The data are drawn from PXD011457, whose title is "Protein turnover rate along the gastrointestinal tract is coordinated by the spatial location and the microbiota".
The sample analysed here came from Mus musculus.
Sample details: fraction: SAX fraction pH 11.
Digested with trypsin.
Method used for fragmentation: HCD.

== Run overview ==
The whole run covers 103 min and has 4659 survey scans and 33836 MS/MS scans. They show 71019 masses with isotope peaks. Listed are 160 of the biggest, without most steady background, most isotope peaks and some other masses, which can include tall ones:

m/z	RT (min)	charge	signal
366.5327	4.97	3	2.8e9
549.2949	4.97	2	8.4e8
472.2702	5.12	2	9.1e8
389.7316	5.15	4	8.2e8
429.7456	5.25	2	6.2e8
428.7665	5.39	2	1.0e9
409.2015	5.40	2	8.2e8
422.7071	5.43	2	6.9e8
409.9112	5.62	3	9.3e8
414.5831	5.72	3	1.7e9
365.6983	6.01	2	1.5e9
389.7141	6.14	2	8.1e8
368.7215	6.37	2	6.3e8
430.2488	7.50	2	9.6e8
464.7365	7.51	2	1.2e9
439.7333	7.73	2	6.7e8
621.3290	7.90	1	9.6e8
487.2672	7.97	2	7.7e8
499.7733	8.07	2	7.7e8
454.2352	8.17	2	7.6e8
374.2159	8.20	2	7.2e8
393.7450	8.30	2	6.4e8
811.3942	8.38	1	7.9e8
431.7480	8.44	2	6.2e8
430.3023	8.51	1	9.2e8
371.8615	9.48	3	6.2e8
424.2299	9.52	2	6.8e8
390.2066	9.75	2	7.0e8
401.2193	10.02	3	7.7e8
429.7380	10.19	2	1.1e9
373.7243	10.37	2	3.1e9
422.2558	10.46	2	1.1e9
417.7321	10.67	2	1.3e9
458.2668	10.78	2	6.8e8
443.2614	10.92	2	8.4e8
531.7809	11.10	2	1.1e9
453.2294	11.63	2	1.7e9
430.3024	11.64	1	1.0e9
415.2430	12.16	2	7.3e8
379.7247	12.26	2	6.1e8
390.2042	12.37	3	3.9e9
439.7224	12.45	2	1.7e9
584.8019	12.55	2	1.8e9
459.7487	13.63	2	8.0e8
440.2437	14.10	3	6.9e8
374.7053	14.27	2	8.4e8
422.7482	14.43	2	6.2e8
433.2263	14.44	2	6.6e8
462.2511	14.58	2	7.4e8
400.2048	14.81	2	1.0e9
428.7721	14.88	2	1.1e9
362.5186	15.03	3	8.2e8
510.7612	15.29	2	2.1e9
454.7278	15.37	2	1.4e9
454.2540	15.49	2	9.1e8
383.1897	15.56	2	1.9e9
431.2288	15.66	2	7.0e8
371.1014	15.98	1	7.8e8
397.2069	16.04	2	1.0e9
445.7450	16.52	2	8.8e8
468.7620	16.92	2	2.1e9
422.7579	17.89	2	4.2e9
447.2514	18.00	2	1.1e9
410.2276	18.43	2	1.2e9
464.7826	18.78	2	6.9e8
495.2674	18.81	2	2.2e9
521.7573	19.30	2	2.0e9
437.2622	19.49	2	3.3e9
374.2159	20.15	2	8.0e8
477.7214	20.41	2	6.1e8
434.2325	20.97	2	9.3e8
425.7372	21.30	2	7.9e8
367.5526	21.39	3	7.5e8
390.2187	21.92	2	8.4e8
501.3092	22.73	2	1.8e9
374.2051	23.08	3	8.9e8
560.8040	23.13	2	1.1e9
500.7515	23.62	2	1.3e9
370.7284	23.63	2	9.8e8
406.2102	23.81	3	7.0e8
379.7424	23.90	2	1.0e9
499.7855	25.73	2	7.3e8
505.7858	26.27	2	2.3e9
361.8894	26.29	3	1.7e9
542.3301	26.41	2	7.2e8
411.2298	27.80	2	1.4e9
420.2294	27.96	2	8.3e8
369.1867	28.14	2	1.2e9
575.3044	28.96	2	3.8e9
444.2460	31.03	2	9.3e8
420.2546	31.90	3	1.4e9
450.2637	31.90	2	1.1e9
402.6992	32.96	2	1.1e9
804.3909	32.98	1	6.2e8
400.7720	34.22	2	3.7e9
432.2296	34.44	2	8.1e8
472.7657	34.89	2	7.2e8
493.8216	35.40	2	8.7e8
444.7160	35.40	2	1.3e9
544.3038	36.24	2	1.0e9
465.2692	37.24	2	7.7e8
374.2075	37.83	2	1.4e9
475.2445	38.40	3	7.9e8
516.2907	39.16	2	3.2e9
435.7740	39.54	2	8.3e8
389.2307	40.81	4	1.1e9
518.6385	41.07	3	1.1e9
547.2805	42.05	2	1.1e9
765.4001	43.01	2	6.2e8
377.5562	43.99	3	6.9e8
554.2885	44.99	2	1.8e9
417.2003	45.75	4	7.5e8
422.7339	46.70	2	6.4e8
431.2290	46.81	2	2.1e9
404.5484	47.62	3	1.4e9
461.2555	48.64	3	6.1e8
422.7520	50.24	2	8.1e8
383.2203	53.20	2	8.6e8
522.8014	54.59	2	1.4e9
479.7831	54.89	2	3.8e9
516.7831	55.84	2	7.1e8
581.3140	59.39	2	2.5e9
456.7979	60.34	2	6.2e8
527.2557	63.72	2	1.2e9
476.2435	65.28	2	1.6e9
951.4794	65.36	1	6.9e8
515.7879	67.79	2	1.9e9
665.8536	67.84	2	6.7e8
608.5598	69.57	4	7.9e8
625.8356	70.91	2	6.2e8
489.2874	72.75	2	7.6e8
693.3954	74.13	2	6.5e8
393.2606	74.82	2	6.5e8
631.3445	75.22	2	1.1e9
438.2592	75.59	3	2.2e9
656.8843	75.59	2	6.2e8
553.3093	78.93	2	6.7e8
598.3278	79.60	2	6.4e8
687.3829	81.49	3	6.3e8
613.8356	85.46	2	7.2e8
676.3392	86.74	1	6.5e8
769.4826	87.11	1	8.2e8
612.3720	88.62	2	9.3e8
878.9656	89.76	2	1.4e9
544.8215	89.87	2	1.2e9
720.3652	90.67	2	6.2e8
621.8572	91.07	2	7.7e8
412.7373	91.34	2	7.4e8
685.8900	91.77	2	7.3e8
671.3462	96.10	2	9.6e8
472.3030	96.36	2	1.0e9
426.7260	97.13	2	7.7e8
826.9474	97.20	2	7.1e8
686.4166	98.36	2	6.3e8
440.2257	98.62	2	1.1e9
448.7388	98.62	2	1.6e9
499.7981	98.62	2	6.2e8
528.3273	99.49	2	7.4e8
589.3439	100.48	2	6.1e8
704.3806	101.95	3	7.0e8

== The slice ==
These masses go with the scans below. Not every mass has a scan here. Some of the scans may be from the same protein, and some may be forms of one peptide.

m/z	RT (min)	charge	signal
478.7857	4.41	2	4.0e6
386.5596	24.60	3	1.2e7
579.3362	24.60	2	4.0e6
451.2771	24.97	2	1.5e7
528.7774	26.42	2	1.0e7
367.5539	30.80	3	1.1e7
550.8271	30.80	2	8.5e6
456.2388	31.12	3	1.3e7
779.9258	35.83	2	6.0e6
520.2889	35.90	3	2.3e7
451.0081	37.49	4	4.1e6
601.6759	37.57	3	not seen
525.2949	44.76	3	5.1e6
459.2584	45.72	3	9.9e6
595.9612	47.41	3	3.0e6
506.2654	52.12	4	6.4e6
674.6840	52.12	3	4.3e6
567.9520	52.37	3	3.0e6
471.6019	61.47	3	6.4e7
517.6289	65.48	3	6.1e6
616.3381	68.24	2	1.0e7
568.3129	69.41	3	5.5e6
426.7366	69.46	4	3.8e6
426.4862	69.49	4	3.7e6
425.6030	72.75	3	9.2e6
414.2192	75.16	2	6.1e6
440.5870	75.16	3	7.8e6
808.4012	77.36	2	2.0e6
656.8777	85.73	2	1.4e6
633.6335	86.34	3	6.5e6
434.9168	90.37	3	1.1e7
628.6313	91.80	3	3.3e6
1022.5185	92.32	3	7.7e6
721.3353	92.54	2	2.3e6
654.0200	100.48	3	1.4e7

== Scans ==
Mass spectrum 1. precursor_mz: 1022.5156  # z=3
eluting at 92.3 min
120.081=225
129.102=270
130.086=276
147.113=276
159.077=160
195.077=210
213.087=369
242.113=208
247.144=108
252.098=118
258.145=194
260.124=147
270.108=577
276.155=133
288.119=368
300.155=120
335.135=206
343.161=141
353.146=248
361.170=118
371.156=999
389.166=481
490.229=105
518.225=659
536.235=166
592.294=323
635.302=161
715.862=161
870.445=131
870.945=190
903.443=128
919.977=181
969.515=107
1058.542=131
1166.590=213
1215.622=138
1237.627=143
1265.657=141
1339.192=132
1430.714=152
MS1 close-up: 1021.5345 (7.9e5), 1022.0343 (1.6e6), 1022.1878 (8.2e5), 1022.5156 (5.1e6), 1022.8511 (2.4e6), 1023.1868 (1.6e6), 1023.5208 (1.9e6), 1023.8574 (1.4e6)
Ions assigned: no ion series assigned
Match: no reliable match

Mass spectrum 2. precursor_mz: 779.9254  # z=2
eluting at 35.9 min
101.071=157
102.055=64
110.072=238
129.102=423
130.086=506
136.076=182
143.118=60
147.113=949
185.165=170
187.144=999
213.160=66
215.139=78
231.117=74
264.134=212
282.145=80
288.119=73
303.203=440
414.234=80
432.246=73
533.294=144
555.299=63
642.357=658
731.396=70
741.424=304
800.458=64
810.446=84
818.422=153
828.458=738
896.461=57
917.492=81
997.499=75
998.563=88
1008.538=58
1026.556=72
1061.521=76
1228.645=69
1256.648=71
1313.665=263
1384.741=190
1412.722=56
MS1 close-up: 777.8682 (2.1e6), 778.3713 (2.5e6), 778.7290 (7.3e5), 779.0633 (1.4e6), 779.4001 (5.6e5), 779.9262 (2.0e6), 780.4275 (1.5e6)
Ions assigned:
mz,ion
147.113,y1
828.458,b8
642.357,b6
130.086,y1-17
303.203,y3
129.102,y1-18
741.424,b7
1313.665,b13
185.165,a2
818.422,y8
533.294,y5
998.563,a10
810.446,b8-18
917.492,y9
414.234,y4-18
288.119,internal-TEG
432.246,y4
1026.556,b10
1256.648,b12
731.396,y7
213.160,b2
102.055,imm. E
800.458,a8
555.299,b11-18^2
1008.538,b10-18
Match: VIRSADVSPTTEGVK (99%)
From: Tripartite motif-containing protein 2 (Trim2, Q9ESN6)

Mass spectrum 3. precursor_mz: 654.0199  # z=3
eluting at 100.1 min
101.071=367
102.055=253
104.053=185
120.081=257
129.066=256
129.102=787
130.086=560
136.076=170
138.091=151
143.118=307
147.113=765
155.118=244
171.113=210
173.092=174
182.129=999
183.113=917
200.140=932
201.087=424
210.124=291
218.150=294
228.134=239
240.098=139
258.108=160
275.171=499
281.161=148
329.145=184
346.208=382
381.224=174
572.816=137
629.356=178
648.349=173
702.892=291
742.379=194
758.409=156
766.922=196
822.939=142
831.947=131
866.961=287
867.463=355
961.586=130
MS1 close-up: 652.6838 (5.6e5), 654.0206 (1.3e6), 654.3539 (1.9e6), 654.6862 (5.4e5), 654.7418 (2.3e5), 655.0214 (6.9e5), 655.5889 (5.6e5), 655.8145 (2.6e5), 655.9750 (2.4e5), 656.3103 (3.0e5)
Ions assigned:
mz,ion
200.140,a2
129.102,y1-18
147.113,y1
130.086,y1-17
275.171,y3
201.087,internal-AE
346.208,y4
101.071,a1
867.463,y17^2 13C
143.118,internal-VA-28
218.150,y2
702.892,y14^2
210.124,b2-18
866.961,y17^2
120.081,imm. F
129.066,internal-AG
102.055,imm. E
228.134,b2
171.113,internal-VA
766.922,y15^2
742.379,b14-18^2
104.053,imm. M
329.145,internal-AEQ
629.356,y13^2
173.092,internal-AE-28
648.349,precursor-17^3
258.108,internal-EQ
758.409,y15-17^2
138.091,y3^2
281.161,b3-18
240.098,internal-EQ-18
572.816,y12^2
Match: QVAEQFLNMRGGLGLAGAK (99%)
From: Cytochrome b-c1 complex subunit 2, mitochondrial (Uqcrc2, Q9DB77)

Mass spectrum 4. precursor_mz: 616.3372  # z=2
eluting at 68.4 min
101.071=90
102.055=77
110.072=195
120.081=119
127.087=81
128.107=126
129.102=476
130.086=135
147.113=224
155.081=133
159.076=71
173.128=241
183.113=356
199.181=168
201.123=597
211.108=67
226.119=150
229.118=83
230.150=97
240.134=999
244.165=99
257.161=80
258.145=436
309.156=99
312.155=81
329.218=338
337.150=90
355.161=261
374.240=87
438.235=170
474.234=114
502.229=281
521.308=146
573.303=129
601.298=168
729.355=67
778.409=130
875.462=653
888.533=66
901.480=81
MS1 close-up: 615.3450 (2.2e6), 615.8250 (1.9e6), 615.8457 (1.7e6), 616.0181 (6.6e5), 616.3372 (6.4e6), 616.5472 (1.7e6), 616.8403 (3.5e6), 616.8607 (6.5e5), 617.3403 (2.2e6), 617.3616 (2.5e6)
Ions assigned:
mz,ion
240.134,b3-18
875.462,y8
201.123,b2
129.102,y1-18
258.145,b3
183.113,b2-18
502.229,internal-PGAEF
355.161,internal-PGAE
173.128,a2
147.113,y1
438.235,y8^2
601.298,internal-PGAEFV
226.119,internal-PGA
521.308,y4
130.086,y1-17
155.081,internal-PG
778.409,y7
120.081,imm. F
230.150,a3
101.071,imm. Q
374.240,y3
127.087,internal-PG-28
257.161,y2-18
102.055,imm. E
159.076,internal-TG
Match: VTGVPGAEFVQK (99%)
From: Mitogen-activated protein kinase 13 (Mapk13, Q9Z1B7)

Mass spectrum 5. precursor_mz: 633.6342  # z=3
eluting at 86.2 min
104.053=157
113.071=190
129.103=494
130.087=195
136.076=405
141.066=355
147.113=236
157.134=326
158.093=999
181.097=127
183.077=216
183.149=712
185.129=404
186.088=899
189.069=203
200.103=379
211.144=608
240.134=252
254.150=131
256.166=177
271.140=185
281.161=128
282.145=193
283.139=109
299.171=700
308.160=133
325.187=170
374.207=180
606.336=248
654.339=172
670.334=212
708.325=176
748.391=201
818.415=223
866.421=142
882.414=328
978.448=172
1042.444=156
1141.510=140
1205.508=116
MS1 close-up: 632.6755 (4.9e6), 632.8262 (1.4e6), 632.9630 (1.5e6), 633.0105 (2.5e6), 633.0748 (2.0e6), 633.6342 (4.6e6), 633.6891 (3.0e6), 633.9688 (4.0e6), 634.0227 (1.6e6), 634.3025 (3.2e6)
Ions assigned:
mz,ion
158.093,a2
186.088,b2
183.149,internal-PL-28
299.171,b3
211.144,internal-PL
129.103,y1-18
136.076,imm. Y
185.129,internal-AL
882.414,y7
157.134,internal-AL-28
606.336,y5-64
147.113,y1
818.415,y7-64
670.334,y5
130.087,y1-17
282.145,b3-17
374.207,internal-PLY
256.166,internal-ALA
708.325,y11^2
978.448,y8-64
325.187,internal-NPL
104.053,imm. M
1042.444,y8
1141.510,y9-64
281.161,b3-18
1205.508,y9
283.139,internal-ANP
Match: NALANPLYC(+57.02)PDYRM(+15.99)GK (99%)
From: Cytochrome b-c1 complex subunit 2, mitochondrial (Uqcrc2, Q9DB77)

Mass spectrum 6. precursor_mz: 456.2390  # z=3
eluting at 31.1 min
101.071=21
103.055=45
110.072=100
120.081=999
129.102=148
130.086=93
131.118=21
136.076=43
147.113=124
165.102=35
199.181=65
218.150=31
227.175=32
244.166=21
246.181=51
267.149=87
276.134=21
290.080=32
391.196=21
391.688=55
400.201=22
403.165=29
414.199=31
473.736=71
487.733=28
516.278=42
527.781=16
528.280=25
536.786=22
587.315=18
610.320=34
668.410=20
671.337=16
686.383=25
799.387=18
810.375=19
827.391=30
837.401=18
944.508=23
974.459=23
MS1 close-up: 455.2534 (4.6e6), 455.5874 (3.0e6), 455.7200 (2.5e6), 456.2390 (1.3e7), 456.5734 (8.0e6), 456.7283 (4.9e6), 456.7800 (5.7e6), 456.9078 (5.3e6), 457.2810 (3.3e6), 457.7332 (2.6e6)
Ions assigned:
mz,ion
120.081,imm. F
129.102,y1-18
147.113,y1
110.072,imm. H
130.086,y1-17
267.149,a2
246.181,y2
136.076,imm. Y
610.320,y9^2
944.508,y7
400.201,internal-YHV
536.786,y8^2
276.134,internal-FQ
101.071,imm. Q
Match: FFQNQRYHVK (99%)
From: DNA-binding protein SATB2 (Satb2, Q8VI24)

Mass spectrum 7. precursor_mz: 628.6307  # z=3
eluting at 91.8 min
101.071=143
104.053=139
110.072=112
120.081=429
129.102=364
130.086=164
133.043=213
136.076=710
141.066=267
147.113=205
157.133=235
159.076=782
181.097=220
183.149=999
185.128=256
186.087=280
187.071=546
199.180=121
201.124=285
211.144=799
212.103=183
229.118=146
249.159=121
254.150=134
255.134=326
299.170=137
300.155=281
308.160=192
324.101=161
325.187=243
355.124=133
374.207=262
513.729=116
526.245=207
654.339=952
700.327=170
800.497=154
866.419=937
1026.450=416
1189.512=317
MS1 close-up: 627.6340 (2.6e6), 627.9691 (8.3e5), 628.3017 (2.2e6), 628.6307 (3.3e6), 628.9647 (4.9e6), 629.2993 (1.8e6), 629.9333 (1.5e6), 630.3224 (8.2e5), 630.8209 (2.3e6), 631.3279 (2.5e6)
Ions assigned:
mz,ion
183.149,internal-PL-28
654.339,y5
866.419,y7
211.144,internal-PL
159.076,a2
136.076,imm. Y
187.071,b2
1026.450,y8
129.102,y1-18
1189.512,y9
300.155,b3
186.087,internal-AN
374.207,internal-PLY
185.128,internal-AL
325.187,internal-NPL
157.133,internal-AL-28
133.043,imm. C(cam)
147.113,y1
212.103,internal-NP
700.327,y11^2
130.086,y1-17
324.101,internal-YC(+57.02)
104.053,imm. M
299.170,internal-LAN
513.729,y8^2
Match: N(+0.98)ALANPLYC(+57.02)PDYRMGK (80%); else NALAN(+0.98)PLYC(+57.02)PDYRMGK (15%)
The fragments leave the site open.
From: Cytochrome b-c1 complex subunit 2, mitochondrial (Uqcrc2, Q9DB77)

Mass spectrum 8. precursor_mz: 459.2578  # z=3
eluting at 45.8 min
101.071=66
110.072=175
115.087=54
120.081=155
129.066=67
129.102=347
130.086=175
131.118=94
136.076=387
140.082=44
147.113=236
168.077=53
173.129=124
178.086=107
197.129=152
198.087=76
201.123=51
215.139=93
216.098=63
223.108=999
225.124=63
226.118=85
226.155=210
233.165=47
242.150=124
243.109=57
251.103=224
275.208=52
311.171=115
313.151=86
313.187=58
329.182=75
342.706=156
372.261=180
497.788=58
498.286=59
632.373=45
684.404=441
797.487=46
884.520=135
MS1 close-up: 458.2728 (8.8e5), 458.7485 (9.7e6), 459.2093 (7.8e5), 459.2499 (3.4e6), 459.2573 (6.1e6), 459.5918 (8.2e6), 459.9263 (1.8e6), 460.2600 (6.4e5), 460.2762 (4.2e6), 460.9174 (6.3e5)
Ions assigned:
mz,ion
223.108,a2
684.404,y6
136.076,imm. Y
129.102,y1-18
147.113,y1
251.103,b2
226.155,internal-PK
372.261,y3
130.086,y1-17
342.706,y6^2
884.520,y8
242.150,internal-IQ
173.129,internal-SL-28
311.171,internal-IQS-18
313.151,internal-PQS
226.118,internal-PQ
198.087,internal-QS-18
329.182,internal-IQS
101.071,imm. Q
216.098,internal-QS
498.286,y9-18^2 13C
497.788,y9-18^2
313.187,internal-SPK
275.208,y2
201.123,internal-SL
797.487,y7
Match: SYIQSLPQSPKK (99%)
From: Mitogen-activated protein kinase 13 (Mapk13, Q9Z1B7)

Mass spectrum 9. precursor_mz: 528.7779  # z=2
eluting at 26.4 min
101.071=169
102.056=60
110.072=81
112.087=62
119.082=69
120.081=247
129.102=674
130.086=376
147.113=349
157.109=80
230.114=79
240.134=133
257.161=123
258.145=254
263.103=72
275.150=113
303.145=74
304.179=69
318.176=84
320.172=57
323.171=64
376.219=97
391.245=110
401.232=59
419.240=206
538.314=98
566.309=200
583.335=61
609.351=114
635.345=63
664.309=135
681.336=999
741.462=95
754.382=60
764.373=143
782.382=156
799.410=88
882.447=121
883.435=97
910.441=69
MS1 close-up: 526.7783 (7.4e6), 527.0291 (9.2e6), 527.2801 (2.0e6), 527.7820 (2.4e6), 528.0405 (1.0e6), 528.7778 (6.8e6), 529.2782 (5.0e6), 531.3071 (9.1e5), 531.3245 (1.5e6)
Ions assigned:
mz,ion
681.336,b5
129.102,y1-18
130.086,y1-17
147.113,y1
258.145,y2-17
120.081,imm. F
419.240,b3
566.309,b4
101.071,imm. Q
782.382,b6
764.373,b6-18
664.309,b5-17
257.161,y2-18
882.447,a7
391.245,a3
538.314,a4
376.219,y3
230.114,internal-TQ
303.145,b2-17
263.103,internal-FD
910.441,b7
112.087,imm. R-17
401.232,b3-18
320.172,b2
Match: RYVFDTQK (99%)
From: Selenocysteine-specific elongation factor (Eefsec, Q9JHW4)

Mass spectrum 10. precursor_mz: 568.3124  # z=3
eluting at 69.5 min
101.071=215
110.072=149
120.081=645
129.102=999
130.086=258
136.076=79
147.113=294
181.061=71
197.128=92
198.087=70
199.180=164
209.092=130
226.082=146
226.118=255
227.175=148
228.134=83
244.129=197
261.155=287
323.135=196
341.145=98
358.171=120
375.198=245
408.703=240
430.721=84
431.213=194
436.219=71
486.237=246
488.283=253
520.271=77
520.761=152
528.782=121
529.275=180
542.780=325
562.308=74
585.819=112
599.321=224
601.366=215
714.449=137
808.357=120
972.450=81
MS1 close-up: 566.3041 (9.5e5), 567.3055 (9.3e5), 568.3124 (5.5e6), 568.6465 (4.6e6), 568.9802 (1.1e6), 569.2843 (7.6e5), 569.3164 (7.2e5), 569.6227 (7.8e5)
Ions assigned:
mz,ion
129.102,y1-18
120.081,imm. F
542.780,b9-18^2
147.113,y1
261.155,y2
130.086,y1-17
488.283,y4
486.237,b8-18^2
375.198,y3
599.321,b10-18^2
101.071,a1
601.366,y5
244.129,y2-17
431.213,b7^2
529.275,internal-DKRE
199.180,internal-LL-28
227.175,internal-LL
226.082,b2-18
714.449,y6
358.171,y3-17
228.134,internal-LN
972.450,b8-17
562.308,precursor-18^3
Match: QDKREGFQLLLNNK (99%)
From: Regulator of microtubule dynamics protein 3 (Rmdn3, Q3UJU9)

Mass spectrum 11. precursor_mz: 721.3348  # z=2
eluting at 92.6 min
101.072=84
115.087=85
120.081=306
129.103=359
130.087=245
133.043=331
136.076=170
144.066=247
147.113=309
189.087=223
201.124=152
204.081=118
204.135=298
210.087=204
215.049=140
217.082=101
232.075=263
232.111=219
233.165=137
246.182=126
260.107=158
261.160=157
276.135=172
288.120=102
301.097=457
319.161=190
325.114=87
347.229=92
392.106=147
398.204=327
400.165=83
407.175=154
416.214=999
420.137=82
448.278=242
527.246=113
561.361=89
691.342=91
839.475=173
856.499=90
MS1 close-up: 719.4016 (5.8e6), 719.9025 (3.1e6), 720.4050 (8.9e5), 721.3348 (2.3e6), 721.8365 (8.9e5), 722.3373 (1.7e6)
Ions assigned:
mz,ion
416.214,y4
129.103,y1-18
133.043,imm. C(cam)
398.204,y4-18
147.113,y1
120.081,imm. F
204.135,y2
232.075,b2
130.087,y1-17
319.161,y3
407.175,internal-C(+57.02)VF
392.106,b3
204.081,a2
527.246,y5-17
691.342,y6
101.072,imm. Q
420.137,internal-C(+57.02)C(+57.02)V
Match: AC(+57.02)C(+57.02)VFIFQPN(+0.98)GK (99%)
From: Tripartite motif-containing protein 2 (Trim2, Q9ESN6)

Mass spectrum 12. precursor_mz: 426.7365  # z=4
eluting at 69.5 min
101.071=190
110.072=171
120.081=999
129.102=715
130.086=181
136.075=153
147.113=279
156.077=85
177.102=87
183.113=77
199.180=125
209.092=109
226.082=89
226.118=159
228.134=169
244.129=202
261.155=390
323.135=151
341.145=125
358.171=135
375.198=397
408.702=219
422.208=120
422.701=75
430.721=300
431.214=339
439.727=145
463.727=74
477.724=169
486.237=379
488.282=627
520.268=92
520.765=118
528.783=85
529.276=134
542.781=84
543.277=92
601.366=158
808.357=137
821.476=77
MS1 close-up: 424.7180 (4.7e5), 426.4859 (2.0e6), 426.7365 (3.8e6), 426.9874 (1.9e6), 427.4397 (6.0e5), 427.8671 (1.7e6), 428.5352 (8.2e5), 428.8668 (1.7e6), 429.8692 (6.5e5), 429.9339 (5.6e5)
Ions assigned:
mz,ion
120.081,imm. F
129.102,y1-18
488.282,y4
375.198,y3
261.155,y2
486.237,b8-18^2
431.214,b7^2
147.113,y1
244.129,y2-17
101.071,a1
130.086,y1-17
228.134,internal-LN
601.366,y5
358.171,y3-17
529.276,internal-DKRE
422.208,b7-18^2
543.277,b9-17^2
226.082,b2-18
542.781,b9-18^2
422.701,b7-17^2
Match: QDKREGFQLLLNNK via the M+1 peak (90%)
From: Regulator of microtubule dynamics protein 3 (Rmdn3, Q3UJU9)

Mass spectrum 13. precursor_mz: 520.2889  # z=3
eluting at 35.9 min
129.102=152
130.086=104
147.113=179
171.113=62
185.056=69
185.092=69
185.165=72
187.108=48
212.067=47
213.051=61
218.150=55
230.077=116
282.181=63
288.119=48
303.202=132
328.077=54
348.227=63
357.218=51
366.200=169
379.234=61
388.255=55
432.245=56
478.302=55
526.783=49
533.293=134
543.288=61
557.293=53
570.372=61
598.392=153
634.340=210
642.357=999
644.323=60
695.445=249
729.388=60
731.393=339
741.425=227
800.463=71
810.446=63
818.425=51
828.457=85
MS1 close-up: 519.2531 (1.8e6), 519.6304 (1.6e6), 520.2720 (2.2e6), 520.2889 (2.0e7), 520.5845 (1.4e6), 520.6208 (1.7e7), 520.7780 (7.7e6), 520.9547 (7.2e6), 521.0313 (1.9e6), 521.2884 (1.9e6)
The same neutral mass as scan 2, at another charge and at about the same time. The peaks in common include that scan's b7, b8, y1, y3, y4, y5, y7 and y8.
Ions assigned:
mz,ion
642.357,b6
731.393,y7
741.425,b7
634.340,y6
147.113,y1
366.200,y7^2
129.102,y1-18
533.293,y5
303.202,y3
130.086,y1-17
828.457,b8
185.165,a2
800.463,a8
185.092,internal-SP
810.446,b8-18
432.245,y4
818.425,y8
187.108,internal-VS
288.119,internal-TEG
Match: VIRSADVSPTTEGVK (99%)
From: Tripartite motif-containing protein 2 (Trim2, Q9ESN6)

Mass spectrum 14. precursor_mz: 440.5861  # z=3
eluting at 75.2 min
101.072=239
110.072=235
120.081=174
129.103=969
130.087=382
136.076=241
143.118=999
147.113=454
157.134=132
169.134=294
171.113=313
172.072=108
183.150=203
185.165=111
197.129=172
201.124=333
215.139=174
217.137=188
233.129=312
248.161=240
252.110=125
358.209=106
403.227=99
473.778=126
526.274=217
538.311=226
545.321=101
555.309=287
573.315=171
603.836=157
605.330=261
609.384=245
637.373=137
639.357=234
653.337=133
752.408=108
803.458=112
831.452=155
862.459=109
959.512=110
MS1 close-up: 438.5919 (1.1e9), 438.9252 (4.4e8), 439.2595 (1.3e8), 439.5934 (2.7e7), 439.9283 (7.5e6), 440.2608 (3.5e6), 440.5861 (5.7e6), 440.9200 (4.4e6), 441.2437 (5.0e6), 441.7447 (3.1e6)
Ions assigned:
mz,ion
129.103,y1-18
147.113,y1
130.087,y1-17
555.309,y9^2
136.076,imm. Y
248.161,y2
101.072,imm. Q
183.150,a2
120.081,imm. F
603.836,y10^2
831.452,b7
473.778,y8^2
803.458,a7
358.209,y3-18
Match: IPYFRGPLQTK (99%)
From: Selenocysteine-specific elongation factor (Eefsec, Q9JHW4)

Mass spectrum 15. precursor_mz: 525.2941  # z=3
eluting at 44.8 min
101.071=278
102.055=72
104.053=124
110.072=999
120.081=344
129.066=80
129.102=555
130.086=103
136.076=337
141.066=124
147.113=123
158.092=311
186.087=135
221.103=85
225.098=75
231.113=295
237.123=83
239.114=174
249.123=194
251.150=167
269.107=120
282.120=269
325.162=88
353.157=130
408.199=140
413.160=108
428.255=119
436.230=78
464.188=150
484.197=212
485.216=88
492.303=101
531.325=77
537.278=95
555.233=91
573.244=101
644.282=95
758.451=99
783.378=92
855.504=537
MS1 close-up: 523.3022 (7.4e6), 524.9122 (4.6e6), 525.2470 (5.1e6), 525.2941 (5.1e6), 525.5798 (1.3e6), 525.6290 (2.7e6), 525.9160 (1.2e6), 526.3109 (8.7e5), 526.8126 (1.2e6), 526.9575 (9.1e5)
Ions assigned:
mz,ion
129.102,y1-18
855.504,y8
120.081,imm. F
249.123,a2
147.113,y1
428.255,y8^2
130.086,y1-17
492.303,y9^2
758.451,y7
531.325,y4
102.055,a1
Match: EFNSIKPGAVERVK (90%)
From: APOBEC1 complementation factor (A1cf, Q5YD48)

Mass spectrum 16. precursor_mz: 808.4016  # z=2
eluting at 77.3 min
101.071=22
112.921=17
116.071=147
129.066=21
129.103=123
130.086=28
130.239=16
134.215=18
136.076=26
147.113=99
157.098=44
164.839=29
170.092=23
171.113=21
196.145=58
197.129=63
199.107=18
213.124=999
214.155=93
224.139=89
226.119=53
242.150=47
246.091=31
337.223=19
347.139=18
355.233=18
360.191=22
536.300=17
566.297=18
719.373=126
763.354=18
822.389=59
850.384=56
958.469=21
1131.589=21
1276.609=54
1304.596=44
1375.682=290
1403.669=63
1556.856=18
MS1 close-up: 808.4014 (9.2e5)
Ions assigned:
mz,ion
213.124,y2
1375.682,a12
116.071,y1
1403.669,b12
197.129,internal-VP
822.389,a7
850.384,b7
1276.609,a11
1304.596,b11
246.091,b2
136.076,imm. Y
360.191,internal-PYV
171.113,internal-TP-28
199.107,internal-TP
347.139,b3
763.354,b6
Match: NMTPYRSPPPYVPP (99%)
From: Dystroglycan 1 (Dag1, Q62165)

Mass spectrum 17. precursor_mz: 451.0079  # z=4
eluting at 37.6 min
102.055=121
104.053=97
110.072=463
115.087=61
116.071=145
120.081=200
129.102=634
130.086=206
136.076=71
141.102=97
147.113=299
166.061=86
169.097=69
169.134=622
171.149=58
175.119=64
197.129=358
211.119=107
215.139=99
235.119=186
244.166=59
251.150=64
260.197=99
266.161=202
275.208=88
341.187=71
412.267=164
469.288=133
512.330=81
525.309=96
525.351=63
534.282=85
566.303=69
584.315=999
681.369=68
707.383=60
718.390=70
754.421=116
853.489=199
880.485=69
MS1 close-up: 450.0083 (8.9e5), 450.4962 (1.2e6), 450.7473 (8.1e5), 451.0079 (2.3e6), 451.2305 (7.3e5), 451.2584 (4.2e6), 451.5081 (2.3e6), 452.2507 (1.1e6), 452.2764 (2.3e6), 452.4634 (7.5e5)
Ions assigned:
mz,ion
584.315,b6
129.102,y1-18
169.134,internal-PV-28
110.072,imm. H
197.129,internal-PV
147.113,y1
130.086,y1-17
266.161,internal-HK
853.489,y7
412.267,b4
469.288,b5
754.421,y6
211.119,b2-17
141.102,internal-PA-28
525.309,y9^2
275.208,y2
341.187,b7^2
566.303,b6-18
169.097,internal-PA
681.369,b7
251.150,internal-IH
525.351,y4
Match: ARLAGDPAPVVNDIHKK (99%)
From: Dystroglycan 1 (Dag1, Q62165)

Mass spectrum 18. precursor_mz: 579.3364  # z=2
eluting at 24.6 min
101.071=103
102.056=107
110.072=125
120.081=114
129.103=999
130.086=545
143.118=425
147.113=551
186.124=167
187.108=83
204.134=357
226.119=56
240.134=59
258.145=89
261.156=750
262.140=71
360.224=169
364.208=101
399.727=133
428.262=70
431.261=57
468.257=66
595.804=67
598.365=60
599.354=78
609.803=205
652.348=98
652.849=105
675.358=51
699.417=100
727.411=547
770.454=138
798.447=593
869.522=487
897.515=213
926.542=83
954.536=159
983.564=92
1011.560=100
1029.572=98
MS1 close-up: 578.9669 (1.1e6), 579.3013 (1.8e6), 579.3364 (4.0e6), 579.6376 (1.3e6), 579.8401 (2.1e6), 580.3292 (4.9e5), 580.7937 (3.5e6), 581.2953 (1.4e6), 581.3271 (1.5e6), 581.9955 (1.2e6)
Ions assigned:
mz,ion
129.103,y1-18
261.156,y3
798.447,b7
147.113,y1
727.411,b6
130.086,y1-17
869.522,a8
143.118,a1
204.134,y2
897.515,b8
360.224,y4
186.124,y2-18
954.536,b9
770.454,a7
399.727,b7^2
102.056,imm. E
364.208,b6^2
1011.560,b10
699.417,a6
983.564,a10
926.542,a9
187.108,y2-17
428.262,b3
468.257,b4-17
598.365,b5
431.261,y5
Match: (+57.02)-ITRGIEAVGGK (70%)
From: Cytochrome b-c1 complex subunit 2, mitochondrial (Uqcrc2, Q9DB77), if the peptide is right

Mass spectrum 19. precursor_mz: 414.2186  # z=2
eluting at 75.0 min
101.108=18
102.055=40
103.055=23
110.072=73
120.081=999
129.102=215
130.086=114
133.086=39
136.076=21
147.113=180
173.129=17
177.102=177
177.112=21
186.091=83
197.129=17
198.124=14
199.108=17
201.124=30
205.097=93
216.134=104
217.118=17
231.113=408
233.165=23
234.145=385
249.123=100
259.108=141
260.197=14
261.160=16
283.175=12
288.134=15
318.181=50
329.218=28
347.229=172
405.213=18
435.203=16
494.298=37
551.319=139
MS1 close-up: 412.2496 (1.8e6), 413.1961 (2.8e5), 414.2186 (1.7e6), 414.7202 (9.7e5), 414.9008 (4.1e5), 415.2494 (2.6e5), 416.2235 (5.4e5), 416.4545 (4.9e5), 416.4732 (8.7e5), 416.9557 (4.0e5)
Ions assigned:
mz,ion
120.081,imm. F
234.145,y2
129.102,y1-18
147.113,y1
177.102,internal-FG-28
347.229,y3
259.108,b2-18
551.319,y5
130.086,y1-17
216.134,y2-18
249.123,a2
205.097,internal-FG
318.181,internal-GFL
102.055,a1
494.298,y4
201.124,internal-LS
329.218,y3-18
233.165,internal-FL-28
405.213,precursor-18^2
101.108,imm. K
173.129,internal-LS-28
217.118,y2-17
261.160,internal-FL
Match: EFGFLSK (95%)
From: Adenosine 5'-monophosphoramidase HINT3 (Hint3, Q9CPS6)

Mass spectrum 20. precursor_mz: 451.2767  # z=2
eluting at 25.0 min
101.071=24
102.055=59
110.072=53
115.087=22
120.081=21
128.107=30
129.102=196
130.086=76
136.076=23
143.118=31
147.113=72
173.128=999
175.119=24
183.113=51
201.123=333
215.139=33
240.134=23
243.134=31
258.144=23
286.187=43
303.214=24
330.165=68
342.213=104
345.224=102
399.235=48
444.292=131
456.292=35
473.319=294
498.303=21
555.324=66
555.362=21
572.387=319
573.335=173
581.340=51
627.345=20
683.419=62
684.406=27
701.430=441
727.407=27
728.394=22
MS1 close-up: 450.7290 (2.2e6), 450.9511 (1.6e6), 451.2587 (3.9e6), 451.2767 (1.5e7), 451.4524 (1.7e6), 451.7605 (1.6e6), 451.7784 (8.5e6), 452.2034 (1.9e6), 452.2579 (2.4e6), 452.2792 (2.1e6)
Ions assigned:
mz,ion
173.128,a2
701.430,y6
201.123,b2
572.387,y5
473.319,y4
129.102,y1-18
342.213,y6-18^2
130.086,y1-17
147.113,y1
330.165,b3
683.419,y6-18
102.055,imm. E
183.113,b2-18
286.187,y2-17
456.292,y4-17
215.139,internal-LE-28
243.134,internal-LE
684.406,y6-17
303.214,y2
555.362,y5-17
Match: SLEVGIRK (99%)
From: Leydig cell tumor 10 kDa protein homolog (D8Ertd738e, Q8R1F0)

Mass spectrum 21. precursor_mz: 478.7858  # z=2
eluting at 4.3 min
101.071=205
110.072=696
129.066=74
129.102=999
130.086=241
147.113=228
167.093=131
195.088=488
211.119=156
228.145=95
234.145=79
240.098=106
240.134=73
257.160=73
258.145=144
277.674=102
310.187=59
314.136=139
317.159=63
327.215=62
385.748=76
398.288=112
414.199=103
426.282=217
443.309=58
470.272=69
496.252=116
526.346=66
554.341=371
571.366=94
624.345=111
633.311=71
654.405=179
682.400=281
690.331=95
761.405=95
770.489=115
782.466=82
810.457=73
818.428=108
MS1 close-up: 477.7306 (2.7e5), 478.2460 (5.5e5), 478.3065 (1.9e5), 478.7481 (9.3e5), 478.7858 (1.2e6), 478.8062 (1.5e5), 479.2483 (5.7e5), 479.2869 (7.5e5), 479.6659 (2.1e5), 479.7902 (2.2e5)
Ions assigned:
mz,ion
129.102,y1-18
554.341,b5
682.400,b6
130.086,y1-17
147.113,y1
426.282,b4
101.071,imm. Q
654.405,a6
211.119,b2-17
258.145,y2-17
398.288,a4
277.674,b5^2
228.145,b2
782.466,a7
257.160,y2-18
810.457,b7
470.272,precursor-17^2
526.346,a5
327.215,b3
310.187,b3-17
Match: ARVVQQQK (95%)
From: Leydig cell tumor 10 kDa protein homolog (D8Ertd738e, Q8R1F0)

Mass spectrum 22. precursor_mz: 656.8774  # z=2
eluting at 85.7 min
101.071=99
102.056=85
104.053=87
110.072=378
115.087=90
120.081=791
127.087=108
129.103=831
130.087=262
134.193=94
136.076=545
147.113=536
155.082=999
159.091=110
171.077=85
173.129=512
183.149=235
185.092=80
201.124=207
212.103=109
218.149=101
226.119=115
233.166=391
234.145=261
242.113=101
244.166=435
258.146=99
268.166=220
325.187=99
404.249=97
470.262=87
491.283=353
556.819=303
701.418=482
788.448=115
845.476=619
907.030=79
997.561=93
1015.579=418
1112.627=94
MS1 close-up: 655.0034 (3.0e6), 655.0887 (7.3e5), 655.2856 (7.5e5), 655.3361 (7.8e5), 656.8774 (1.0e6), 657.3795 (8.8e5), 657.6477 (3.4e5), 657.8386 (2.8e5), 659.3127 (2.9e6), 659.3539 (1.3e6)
Ions assigned:
mz,ion
155.082,internal-PG
129.103,y1-18
845.476,y9
147.113,y1
173.129,a2
701.418,y7
1015.579,y11
491.283,y5
556.819,y12^2
130.087,y1-17
234.145,y2
268.166,internal-PGL
201.124,b2
788.448,y8
127.087,internal-PG-28
242.113,internal-SPG
258.146,internal-LGS
325.187,internal-PGLG
404.249,y4
1112.627,y12
997.561,y11-18
185.092,internal-SP
Match: LSPGLGSPISGLSK (99%)
From: Protein odd-skipped-related 2 (Osr2, Q91ZD1)

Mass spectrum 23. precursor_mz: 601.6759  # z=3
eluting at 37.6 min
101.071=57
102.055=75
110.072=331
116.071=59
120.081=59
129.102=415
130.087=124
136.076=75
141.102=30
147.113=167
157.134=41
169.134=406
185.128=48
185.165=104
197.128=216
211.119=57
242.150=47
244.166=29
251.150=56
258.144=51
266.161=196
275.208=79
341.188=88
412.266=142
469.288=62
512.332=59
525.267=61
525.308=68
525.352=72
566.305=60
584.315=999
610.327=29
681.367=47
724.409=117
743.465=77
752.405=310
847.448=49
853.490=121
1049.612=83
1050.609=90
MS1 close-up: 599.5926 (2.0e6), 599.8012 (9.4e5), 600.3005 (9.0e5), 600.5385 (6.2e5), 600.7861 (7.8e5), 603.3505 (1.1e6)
Ions assigned:
mz,ion
584.315,b6
129.102,y1-18
169.134,internal-PV-28
110.072,imm. H
752.405,b8
197.128,internal-PV
266.161,internal-HK
147.113,y1
412.266,b4
130.087,y1-17
853.490,y7
724.409,a8
1050.609,y9 13C
341.188,b7^2
1049.612,y9
275.208,y2
525.352,y4
525.308,y9^2
469.288,b5
525.267,internal-PVVND
566.305,b6-18
211.119,b2-17
251.150,internal-IH
185.128,internal-LA
681.367,b7
242.150,internal-LAG
157.134,internal-LA-28
Match: ARLAGDPAPVVNDIHKK via the M+2 peak (99%)
From: Dystroglycan 1 (Dag1, Q62165)

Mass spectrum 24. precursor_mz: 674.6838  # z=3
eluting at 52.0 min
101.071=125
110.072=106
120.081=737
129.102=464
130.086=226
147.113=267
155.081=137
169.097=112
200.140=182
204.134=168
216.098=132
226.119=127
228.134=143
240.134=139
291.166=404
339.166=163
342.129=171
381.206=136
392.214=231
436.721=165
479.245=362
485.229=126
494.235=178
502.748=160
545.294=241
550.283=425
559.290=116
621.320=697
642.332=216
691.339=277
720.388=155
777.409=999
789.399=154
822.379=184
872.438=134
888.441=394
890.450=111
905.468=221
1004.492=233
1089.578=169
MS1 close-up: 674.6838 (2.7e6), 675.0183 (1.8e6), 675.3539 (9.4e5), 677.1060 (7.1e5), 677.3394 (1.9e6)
Ions assigned:
mz,ion
777.409,y9
120.081,imm. F
621.320,y7
129.102,y1-18
550.283,y6
291.166,y3
888.441,y10-17
479.245,y5
147.113,y1
1004.492,b9
392.214,y4
130.086,y1-17
905.468,y10
642.332,b6
200.140,internal-NL-28
494.235,b9-17^2
204.134,y2
436.721,b8-18^2
502.748,b9^2
720.388,y8
789.399,b7
228.134,internal-NL
872.438,b8-18
216.098,internal-TN
101.071,imm. Q
559.290,b10^2
890.450,b8
Match: GRNKGEFTNLQGVAASTSGK (99%)
From: Tripartite motif-containing protein 2 (Trim2, Q9ESN6)

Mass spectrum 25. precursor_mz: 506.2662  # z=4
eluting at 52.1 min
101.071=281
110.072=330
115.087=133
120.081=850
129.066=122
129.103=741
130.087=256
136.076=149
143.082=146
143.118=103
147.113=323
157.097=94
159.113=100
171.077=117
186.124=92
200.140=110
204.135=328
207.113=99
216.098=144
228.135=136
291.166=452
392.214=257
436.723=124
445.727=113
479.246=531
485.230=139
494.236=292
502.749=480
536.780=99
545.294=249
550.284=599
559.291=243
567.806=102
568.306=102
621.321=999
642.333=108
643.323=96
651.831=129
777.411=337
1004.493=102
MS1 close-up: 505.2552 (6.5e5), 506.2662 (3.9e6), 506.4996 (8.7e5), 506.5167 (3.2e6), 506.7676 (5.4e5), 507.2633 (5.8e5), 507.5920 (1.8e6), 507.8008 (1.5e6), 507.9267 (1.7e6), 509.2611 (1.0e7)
The same neutral mass as scan 24, in a different charge state and at about the same time. Recurring here: scan 24's y1, y2, y3, y4, y5, y6, y7 and y9.
Ions assigned:
mz,ion
621.321,y7
120.081,imm. F
129.103,y1-18
550.284,y6
479.246,y5
502.749,b9^2
291.166,y3
777.411,y9
204.135,y2
147.113,y1
494.236,b9-17^2
101.071,imm. Q
392.214,y4
130.087,y1-17
559.291,b10^2
143.082,internal-AA
216.098,internal-TN
228.135,internal-NL
115.087,internal-AA-28
651.831,b12^2
436.723,b8-18^2
445.727,b8^2
200.140,internal-NL-28
642.333,b6
1004.493,b9
643.323,b12-17^2
157.097,internal-GV
186.124,y2-18
Match: GRNKGEFTNLQGVAASTSGK (99%)
From: Tripartite motif-containing protein 2 (Trim2, Q9ESN6)

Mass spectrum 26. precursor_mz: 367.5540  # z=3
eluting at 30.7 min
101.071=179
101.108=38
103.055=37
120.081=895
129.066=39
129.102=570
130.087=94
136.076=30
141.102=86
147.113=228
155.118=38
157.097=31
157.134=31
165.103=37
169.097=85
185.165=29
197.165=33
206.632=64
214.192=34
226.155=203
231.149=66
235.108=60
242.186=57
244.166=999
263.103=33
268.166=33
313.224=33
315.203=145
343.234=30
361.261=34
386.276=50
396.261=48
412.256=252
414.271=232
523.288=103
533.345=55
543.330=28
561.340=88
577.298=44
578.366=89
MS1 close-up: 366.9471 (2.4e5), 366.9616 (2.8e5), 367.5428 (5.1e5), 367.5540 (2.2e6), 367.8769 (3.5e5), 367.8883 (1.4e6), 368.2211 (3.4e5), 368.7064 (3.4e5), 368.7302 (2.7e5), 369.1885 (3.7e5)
Ions assigned:
mz,ion
244.166,y2
120.081,imm. F
129.102,y1-18
412.256,y4
414.271,b4
147.113,y1
226.155,y2-18
101.071,imm. Q
315.203,y3
523.288,y5-17
130.087,y1-17
561.340,b5
141.102,internal-PA-28
169.097,internal-PA
206.632,y4^2
242.186,b2
533.345,a5
386.276,a4
396.261,b4-18
101.108,a1
214.192,a2
343.234,b3
543.330,b5-18
Match: KLTAFQPAPK (99%)
From: Pyrroline-5-carboxylate reductase 1, mitochondrial (Pycr1, Q922W5)

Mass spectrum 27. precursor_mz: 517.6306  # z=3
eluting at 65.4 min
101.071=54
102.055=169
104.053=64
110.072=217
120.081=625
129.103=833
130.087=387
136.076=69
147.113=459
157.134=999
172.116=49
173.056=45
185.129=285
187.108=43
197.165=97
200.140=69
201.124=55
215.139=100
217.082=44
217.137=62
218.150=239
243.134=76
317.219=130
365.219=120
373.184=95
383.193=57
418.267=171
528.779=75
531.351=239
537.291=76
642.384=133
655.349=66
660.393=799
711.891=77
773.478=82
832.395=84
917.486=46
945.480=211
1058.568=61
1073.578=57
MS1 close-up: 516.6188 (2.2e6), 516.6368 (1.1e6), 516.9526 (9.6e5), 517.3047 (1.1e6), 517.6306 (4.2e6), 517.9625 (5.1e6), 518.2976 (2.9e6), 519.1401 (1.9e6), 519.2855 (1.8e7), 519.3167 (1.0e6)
Ions assigned:
mz,ion
129.103,y1-18
120.081,imm. F
147.113,y1
130.087,y1-17
218.150,y2
102.055,imm. E
365.219,y3
711.891,y12^2
537.291,b9^2
528.779,b9-17^2
200.140,y2-18
655.349,y11^2
1073.578,b9
201.124,y2-17
101.071,imm. Q
Match: KLSRPFQSEIFAK (99%)
From: Mitogen-activated protein kinase 13 (Mapk13, Q9Z1B7)

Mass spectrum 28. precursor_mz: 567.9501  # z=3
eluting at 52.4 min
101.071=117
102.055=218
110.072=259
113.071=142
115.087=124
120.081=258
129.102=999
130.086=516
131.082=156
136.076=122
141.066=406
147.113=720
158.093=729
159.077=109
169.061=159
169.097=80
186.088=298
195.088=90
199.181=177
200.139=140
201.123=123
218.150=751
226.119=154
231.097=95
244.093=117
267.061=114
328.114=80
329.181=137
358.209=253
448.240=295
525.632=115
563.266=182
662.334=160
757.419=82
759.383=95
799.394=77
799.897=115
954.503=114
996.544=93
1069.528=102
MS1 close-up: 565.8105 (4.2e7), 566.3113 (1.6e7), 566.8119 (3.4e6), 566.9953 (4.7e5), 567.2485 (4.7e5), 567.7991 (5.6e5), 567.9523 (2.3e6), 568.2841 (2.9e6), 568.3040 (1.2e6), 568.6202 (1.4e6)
Ions assigned:
mz,ion
129.102,y1-18
218.150,y2
158.093,a2
147.113,y1
130.086,y1-17
186.088,b2
448.240,y4
102.055,imm. E
563.266,y5
662.334,y6
169.061,b2-17
200.139,y2-18
329.181,y3-18
201.123,y2-17
244.093,internal-DQ
101.071,imm. Q
231.097,internal-TE
Match: NADQVERNIVDTEAK (90%)
From: Periplakin (Ppl, Q9R269)

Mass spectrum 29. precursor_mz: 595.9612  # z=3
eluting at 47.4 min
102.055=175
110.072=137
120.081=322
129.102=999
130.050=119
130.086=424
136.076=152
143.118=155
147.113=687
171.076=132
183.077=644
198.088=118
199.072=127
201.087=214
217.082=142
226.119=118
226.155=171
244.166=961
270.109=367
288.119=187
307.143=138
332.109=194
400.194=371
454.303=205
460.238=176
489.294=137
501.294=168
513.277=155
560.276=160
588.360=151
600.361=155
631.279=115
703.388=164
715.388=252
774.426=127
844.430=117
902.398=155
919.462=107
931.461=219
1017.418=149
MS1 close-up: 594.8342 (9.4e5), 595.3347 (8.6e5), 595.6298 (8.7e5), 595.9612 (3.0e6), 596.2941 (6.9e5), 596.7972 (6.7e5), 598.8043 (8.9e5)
Ions assigned: no ion series assigned
Match: no reliable match

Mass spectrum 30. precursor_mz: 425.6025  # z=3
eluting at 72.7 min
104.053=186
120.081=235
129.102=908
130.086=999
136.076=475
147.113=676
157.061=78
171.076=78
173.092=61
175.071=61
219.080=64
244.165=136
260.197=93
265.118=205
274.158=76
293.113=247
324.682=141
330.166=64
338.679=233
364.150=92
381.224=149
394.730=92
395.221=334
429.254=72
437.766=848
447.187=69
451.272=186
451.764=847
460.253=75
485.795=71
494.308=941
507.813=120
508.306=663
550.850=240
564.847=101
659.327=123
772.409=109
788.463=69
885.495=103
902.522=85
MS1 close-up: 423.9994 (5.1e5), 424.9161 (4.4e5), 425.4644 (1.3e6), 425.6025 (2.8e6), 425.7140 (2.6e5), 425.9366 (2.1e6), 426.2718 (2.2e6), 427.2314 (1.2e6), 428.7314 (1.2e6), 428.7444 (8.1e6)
Ions assigned:
mz,ion
130.086,y1-17
129.102,y1-18
451.764,b7^2
147.113,y1
508.306,b8^2
136.076,imm. Y
395.221,b6^2
550.850,y9-18^2
338.679,b5^2
659.327,b5-17
772.409,b6-17
885.495,b7-17
564.847,b9^2
260.197,y2
902.522,b7
274.158,b4^2
330.166,b5-17^2
Match: RAYRELLLLK (99%)
From: Mitogen-activated protein kinase 13 (Mapk13, Q9Z1B7)

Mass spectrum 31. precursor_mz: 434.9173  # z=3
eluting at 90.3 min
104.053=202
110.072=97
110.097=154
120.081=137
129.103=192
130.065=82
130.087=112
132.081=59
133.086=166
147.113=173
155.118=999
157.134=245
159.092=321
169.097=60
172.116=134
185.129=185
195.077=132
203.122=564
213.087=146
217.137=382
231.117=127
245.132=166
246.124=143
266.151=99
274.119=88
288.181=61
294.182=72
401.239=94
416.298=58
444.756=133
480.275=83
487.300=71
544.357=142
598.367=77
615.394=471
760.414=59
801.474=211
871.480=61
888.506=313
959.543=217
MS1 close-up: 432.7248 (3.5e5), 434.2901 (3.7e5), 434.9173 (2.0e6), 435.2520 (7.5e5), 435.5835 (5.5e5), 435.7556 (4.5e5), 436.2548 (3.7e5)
Ions assigned:
mz,ion
203.122,a2
615.394,y5
217.137,internal-ML-28
159.092,imm. W
888.506,y7
157.134,internal-LA-28
959.543,y8
801.474,y6
104.053,imm. M
129.103,y1-18
185.129,internal-LA
147.113,y1
245.132,internal-ML
246.124,internal-SW-28
544.357,y4
444.756,y7^2
231.117,b2
130.087,y1-17
401.239,y6^2
274.119,internal-SW
480.275,y8^2
598.367,y5-17
871.480,y7-17
416.298,y3
Match: VMLASWAQRLK (99%)
From: Ribosyldihydronicotinamide dehydrogenase [quinone] (Nqo2, Q9JI75)

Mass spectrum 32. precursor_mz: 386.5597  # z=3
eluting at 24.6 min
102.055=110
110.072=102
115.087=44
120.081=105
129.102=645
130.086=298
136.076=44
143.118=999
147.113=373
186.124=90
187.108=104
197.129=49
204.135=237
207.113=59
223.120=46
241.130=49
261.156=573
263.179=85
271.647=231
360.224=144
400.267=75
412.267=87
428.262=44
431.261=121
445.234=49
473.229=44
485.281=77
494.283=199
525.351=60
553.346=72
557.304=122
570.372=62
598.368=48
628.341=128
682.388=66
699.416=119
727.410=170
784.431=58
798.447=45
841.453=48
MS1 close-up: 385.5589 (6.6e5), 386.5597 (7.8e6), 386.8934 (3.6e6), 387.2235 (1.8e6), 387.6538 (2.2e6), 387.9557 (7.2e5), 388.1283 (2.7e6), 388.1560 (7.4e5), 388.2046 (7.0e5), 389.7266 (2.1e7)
Ions assigned:
mz,ion
143.118,a1
129.102,y1-18
261.156,y3
147.113,y1
130.086,y1-17
204.135,y2
271.647,y6-18^2
494.283,y10^2
727.410,b6
360.224,y4
431.261,y5
699.416,a6
102.055,imm. E
187.108,y2-17
186.124,y2-18
485.281,b4
400.267,a3
570.372,a5
598.368,b5
798.447,b7
428.262,b3
Match: (+57.02)-ITRGIEAVGGK (90%)
From: Cytochrome b-c1 complex subunit 2, mitochondrial (Uqcrc2, Q9DB77)

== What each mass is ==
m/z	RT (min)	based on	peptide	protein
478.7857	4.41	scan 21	ARVVQQQK	D8Ertd738e
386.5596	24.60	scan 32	(+57.02)-ITRGIEAVGGK	Uqcrc2
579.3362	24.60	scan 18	(+57.02)-ITRGIEAVGGK (uncertain)	Uqcrc2, if the peptide is right
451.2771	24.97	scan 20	SLEVGIRK	D8Ertd738e
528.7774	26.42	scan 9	RYVFDTQK	Eefsec
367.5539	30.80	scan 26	KLTAFQPAPK	Pycr1
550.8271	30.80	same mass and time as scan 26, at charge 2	KLTAFQPAPK	Pycr1
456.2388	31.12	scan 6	FFQNQRYHVK	Satb2
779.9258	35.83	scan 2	VIRSADVSPTTEGVK	Trim2
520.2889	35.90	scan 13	VIRSADVSPTTEGVK	Trim2
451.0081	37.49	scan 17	ARLAGDPAPVVNDIHKK	Dag1
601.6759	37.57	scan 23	ARLAGDPAPVVNDIHKK via the M+2 peak	Dag1
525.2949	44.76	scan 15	EFNSIKPGAVERVK	A1cf
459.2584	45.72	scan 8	SYIQSLPQSPKK	Mapk13
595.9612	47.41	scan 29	no label	-
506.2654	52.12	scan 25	GRNKGEFTNLQGVAASTSGK	Trim2
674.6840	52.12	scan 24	GRNKGEFTNLQGVAASTSGK	Trim2
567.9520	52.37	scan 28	NADQVERNIVDTEAK	Ppl
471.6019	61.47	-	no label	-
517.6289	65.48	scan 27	KLSRPFQSEIFAK	Mapk13
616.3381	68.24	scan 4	VTGVPGAEFVQK	Mapk13
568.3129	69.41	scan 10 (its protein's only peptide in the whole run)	QDKREGFQLLLNNK	Rmdn3 (rests on one peptide)
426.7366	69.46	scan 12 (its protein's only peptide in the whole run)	QDKREGFQLLLNNK via the M+1 peak	Rmdn3 (rests on one peptide)
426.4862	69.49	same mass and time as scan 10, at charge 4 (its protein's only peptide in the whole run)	QDKREGFQLLLNNK	Rmdn3 (rests on one peptide)
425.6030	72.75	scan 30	RAYRELLLLK	Mapk13
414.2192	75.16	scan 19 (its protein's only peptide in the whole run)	EFGFLSK	Hint3 (rests on one peptide)
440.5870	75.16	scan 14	IPYFRGPLQTK	Eefsec
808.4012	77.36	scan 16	NMTPYRSPPPYVPP	Dag1
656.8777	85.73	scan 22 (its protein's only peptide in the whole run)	LSPGLGSPISGLSK	Osr2 (rests on one peptide)
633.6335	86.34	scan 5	NALANPLYC(+57.02)PDYRM(+15.99)GK	Uqcrc2
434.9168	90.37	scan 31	VMLASWAQRLK	Nqo2
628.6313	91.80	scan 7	N(+0.98)ALANPLYC(+57.02)PDYRMGK (site uncertain)	Uqcrc2
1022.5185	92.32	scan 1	no label	-
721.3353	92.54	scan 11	AC(+57.02)C(+57.02)VFIFQPN(+0.98)GK	Trim2
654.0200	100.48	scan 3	QVAEQFLNMRGGLGLAGAK	Uqcrc2

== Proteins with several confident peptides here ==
- Scans 2, 11, 13, 24 and 25: 3 peptides of Tripartite motif-containing protein 2 (Trim2, Q9ESN6). These scans cover residues 421-435, 480-499 and 596-607 of its 744 residues.
- Scans 3, 5, 7 and 32: 3 peptides of Cytochrome b-c1 complex subunit 2, mitochondrial (Uqcrc2, Q9DB77). These scans cover residues 99-109, 184-199 and 232-250 of its 453 residues. Scan 18 may belong here too.
- Scans 4, 8, 27 and 30: 4 peptides of Mitogen-activated protein kinase 13 (Mapk13, Q9Z1B7). These scans cover residues 55-77, 238-249 and 257-268 of its 366 residues.
- Scans 9 and 14: 2 peptides of Selenocysteine-specific elongation factor (Eefsec, Q9JHW4). These scans cover residues 308-318 and 570-577 of its 583 residues.
- Scans 16, 17 and 23: 2 peptides of Dystroglycan 1 (Dag1, Q62165). These scans cover residues 608-624 and 880-893 of its 893 residues.
- Scans 20 and 21: 2 peptides of Leydig cell tumor 10 kDa protein homolog (D8Ertd738e, Q8R1F0). These scans cover residues 38-45 and 49-56 of its 94 residues.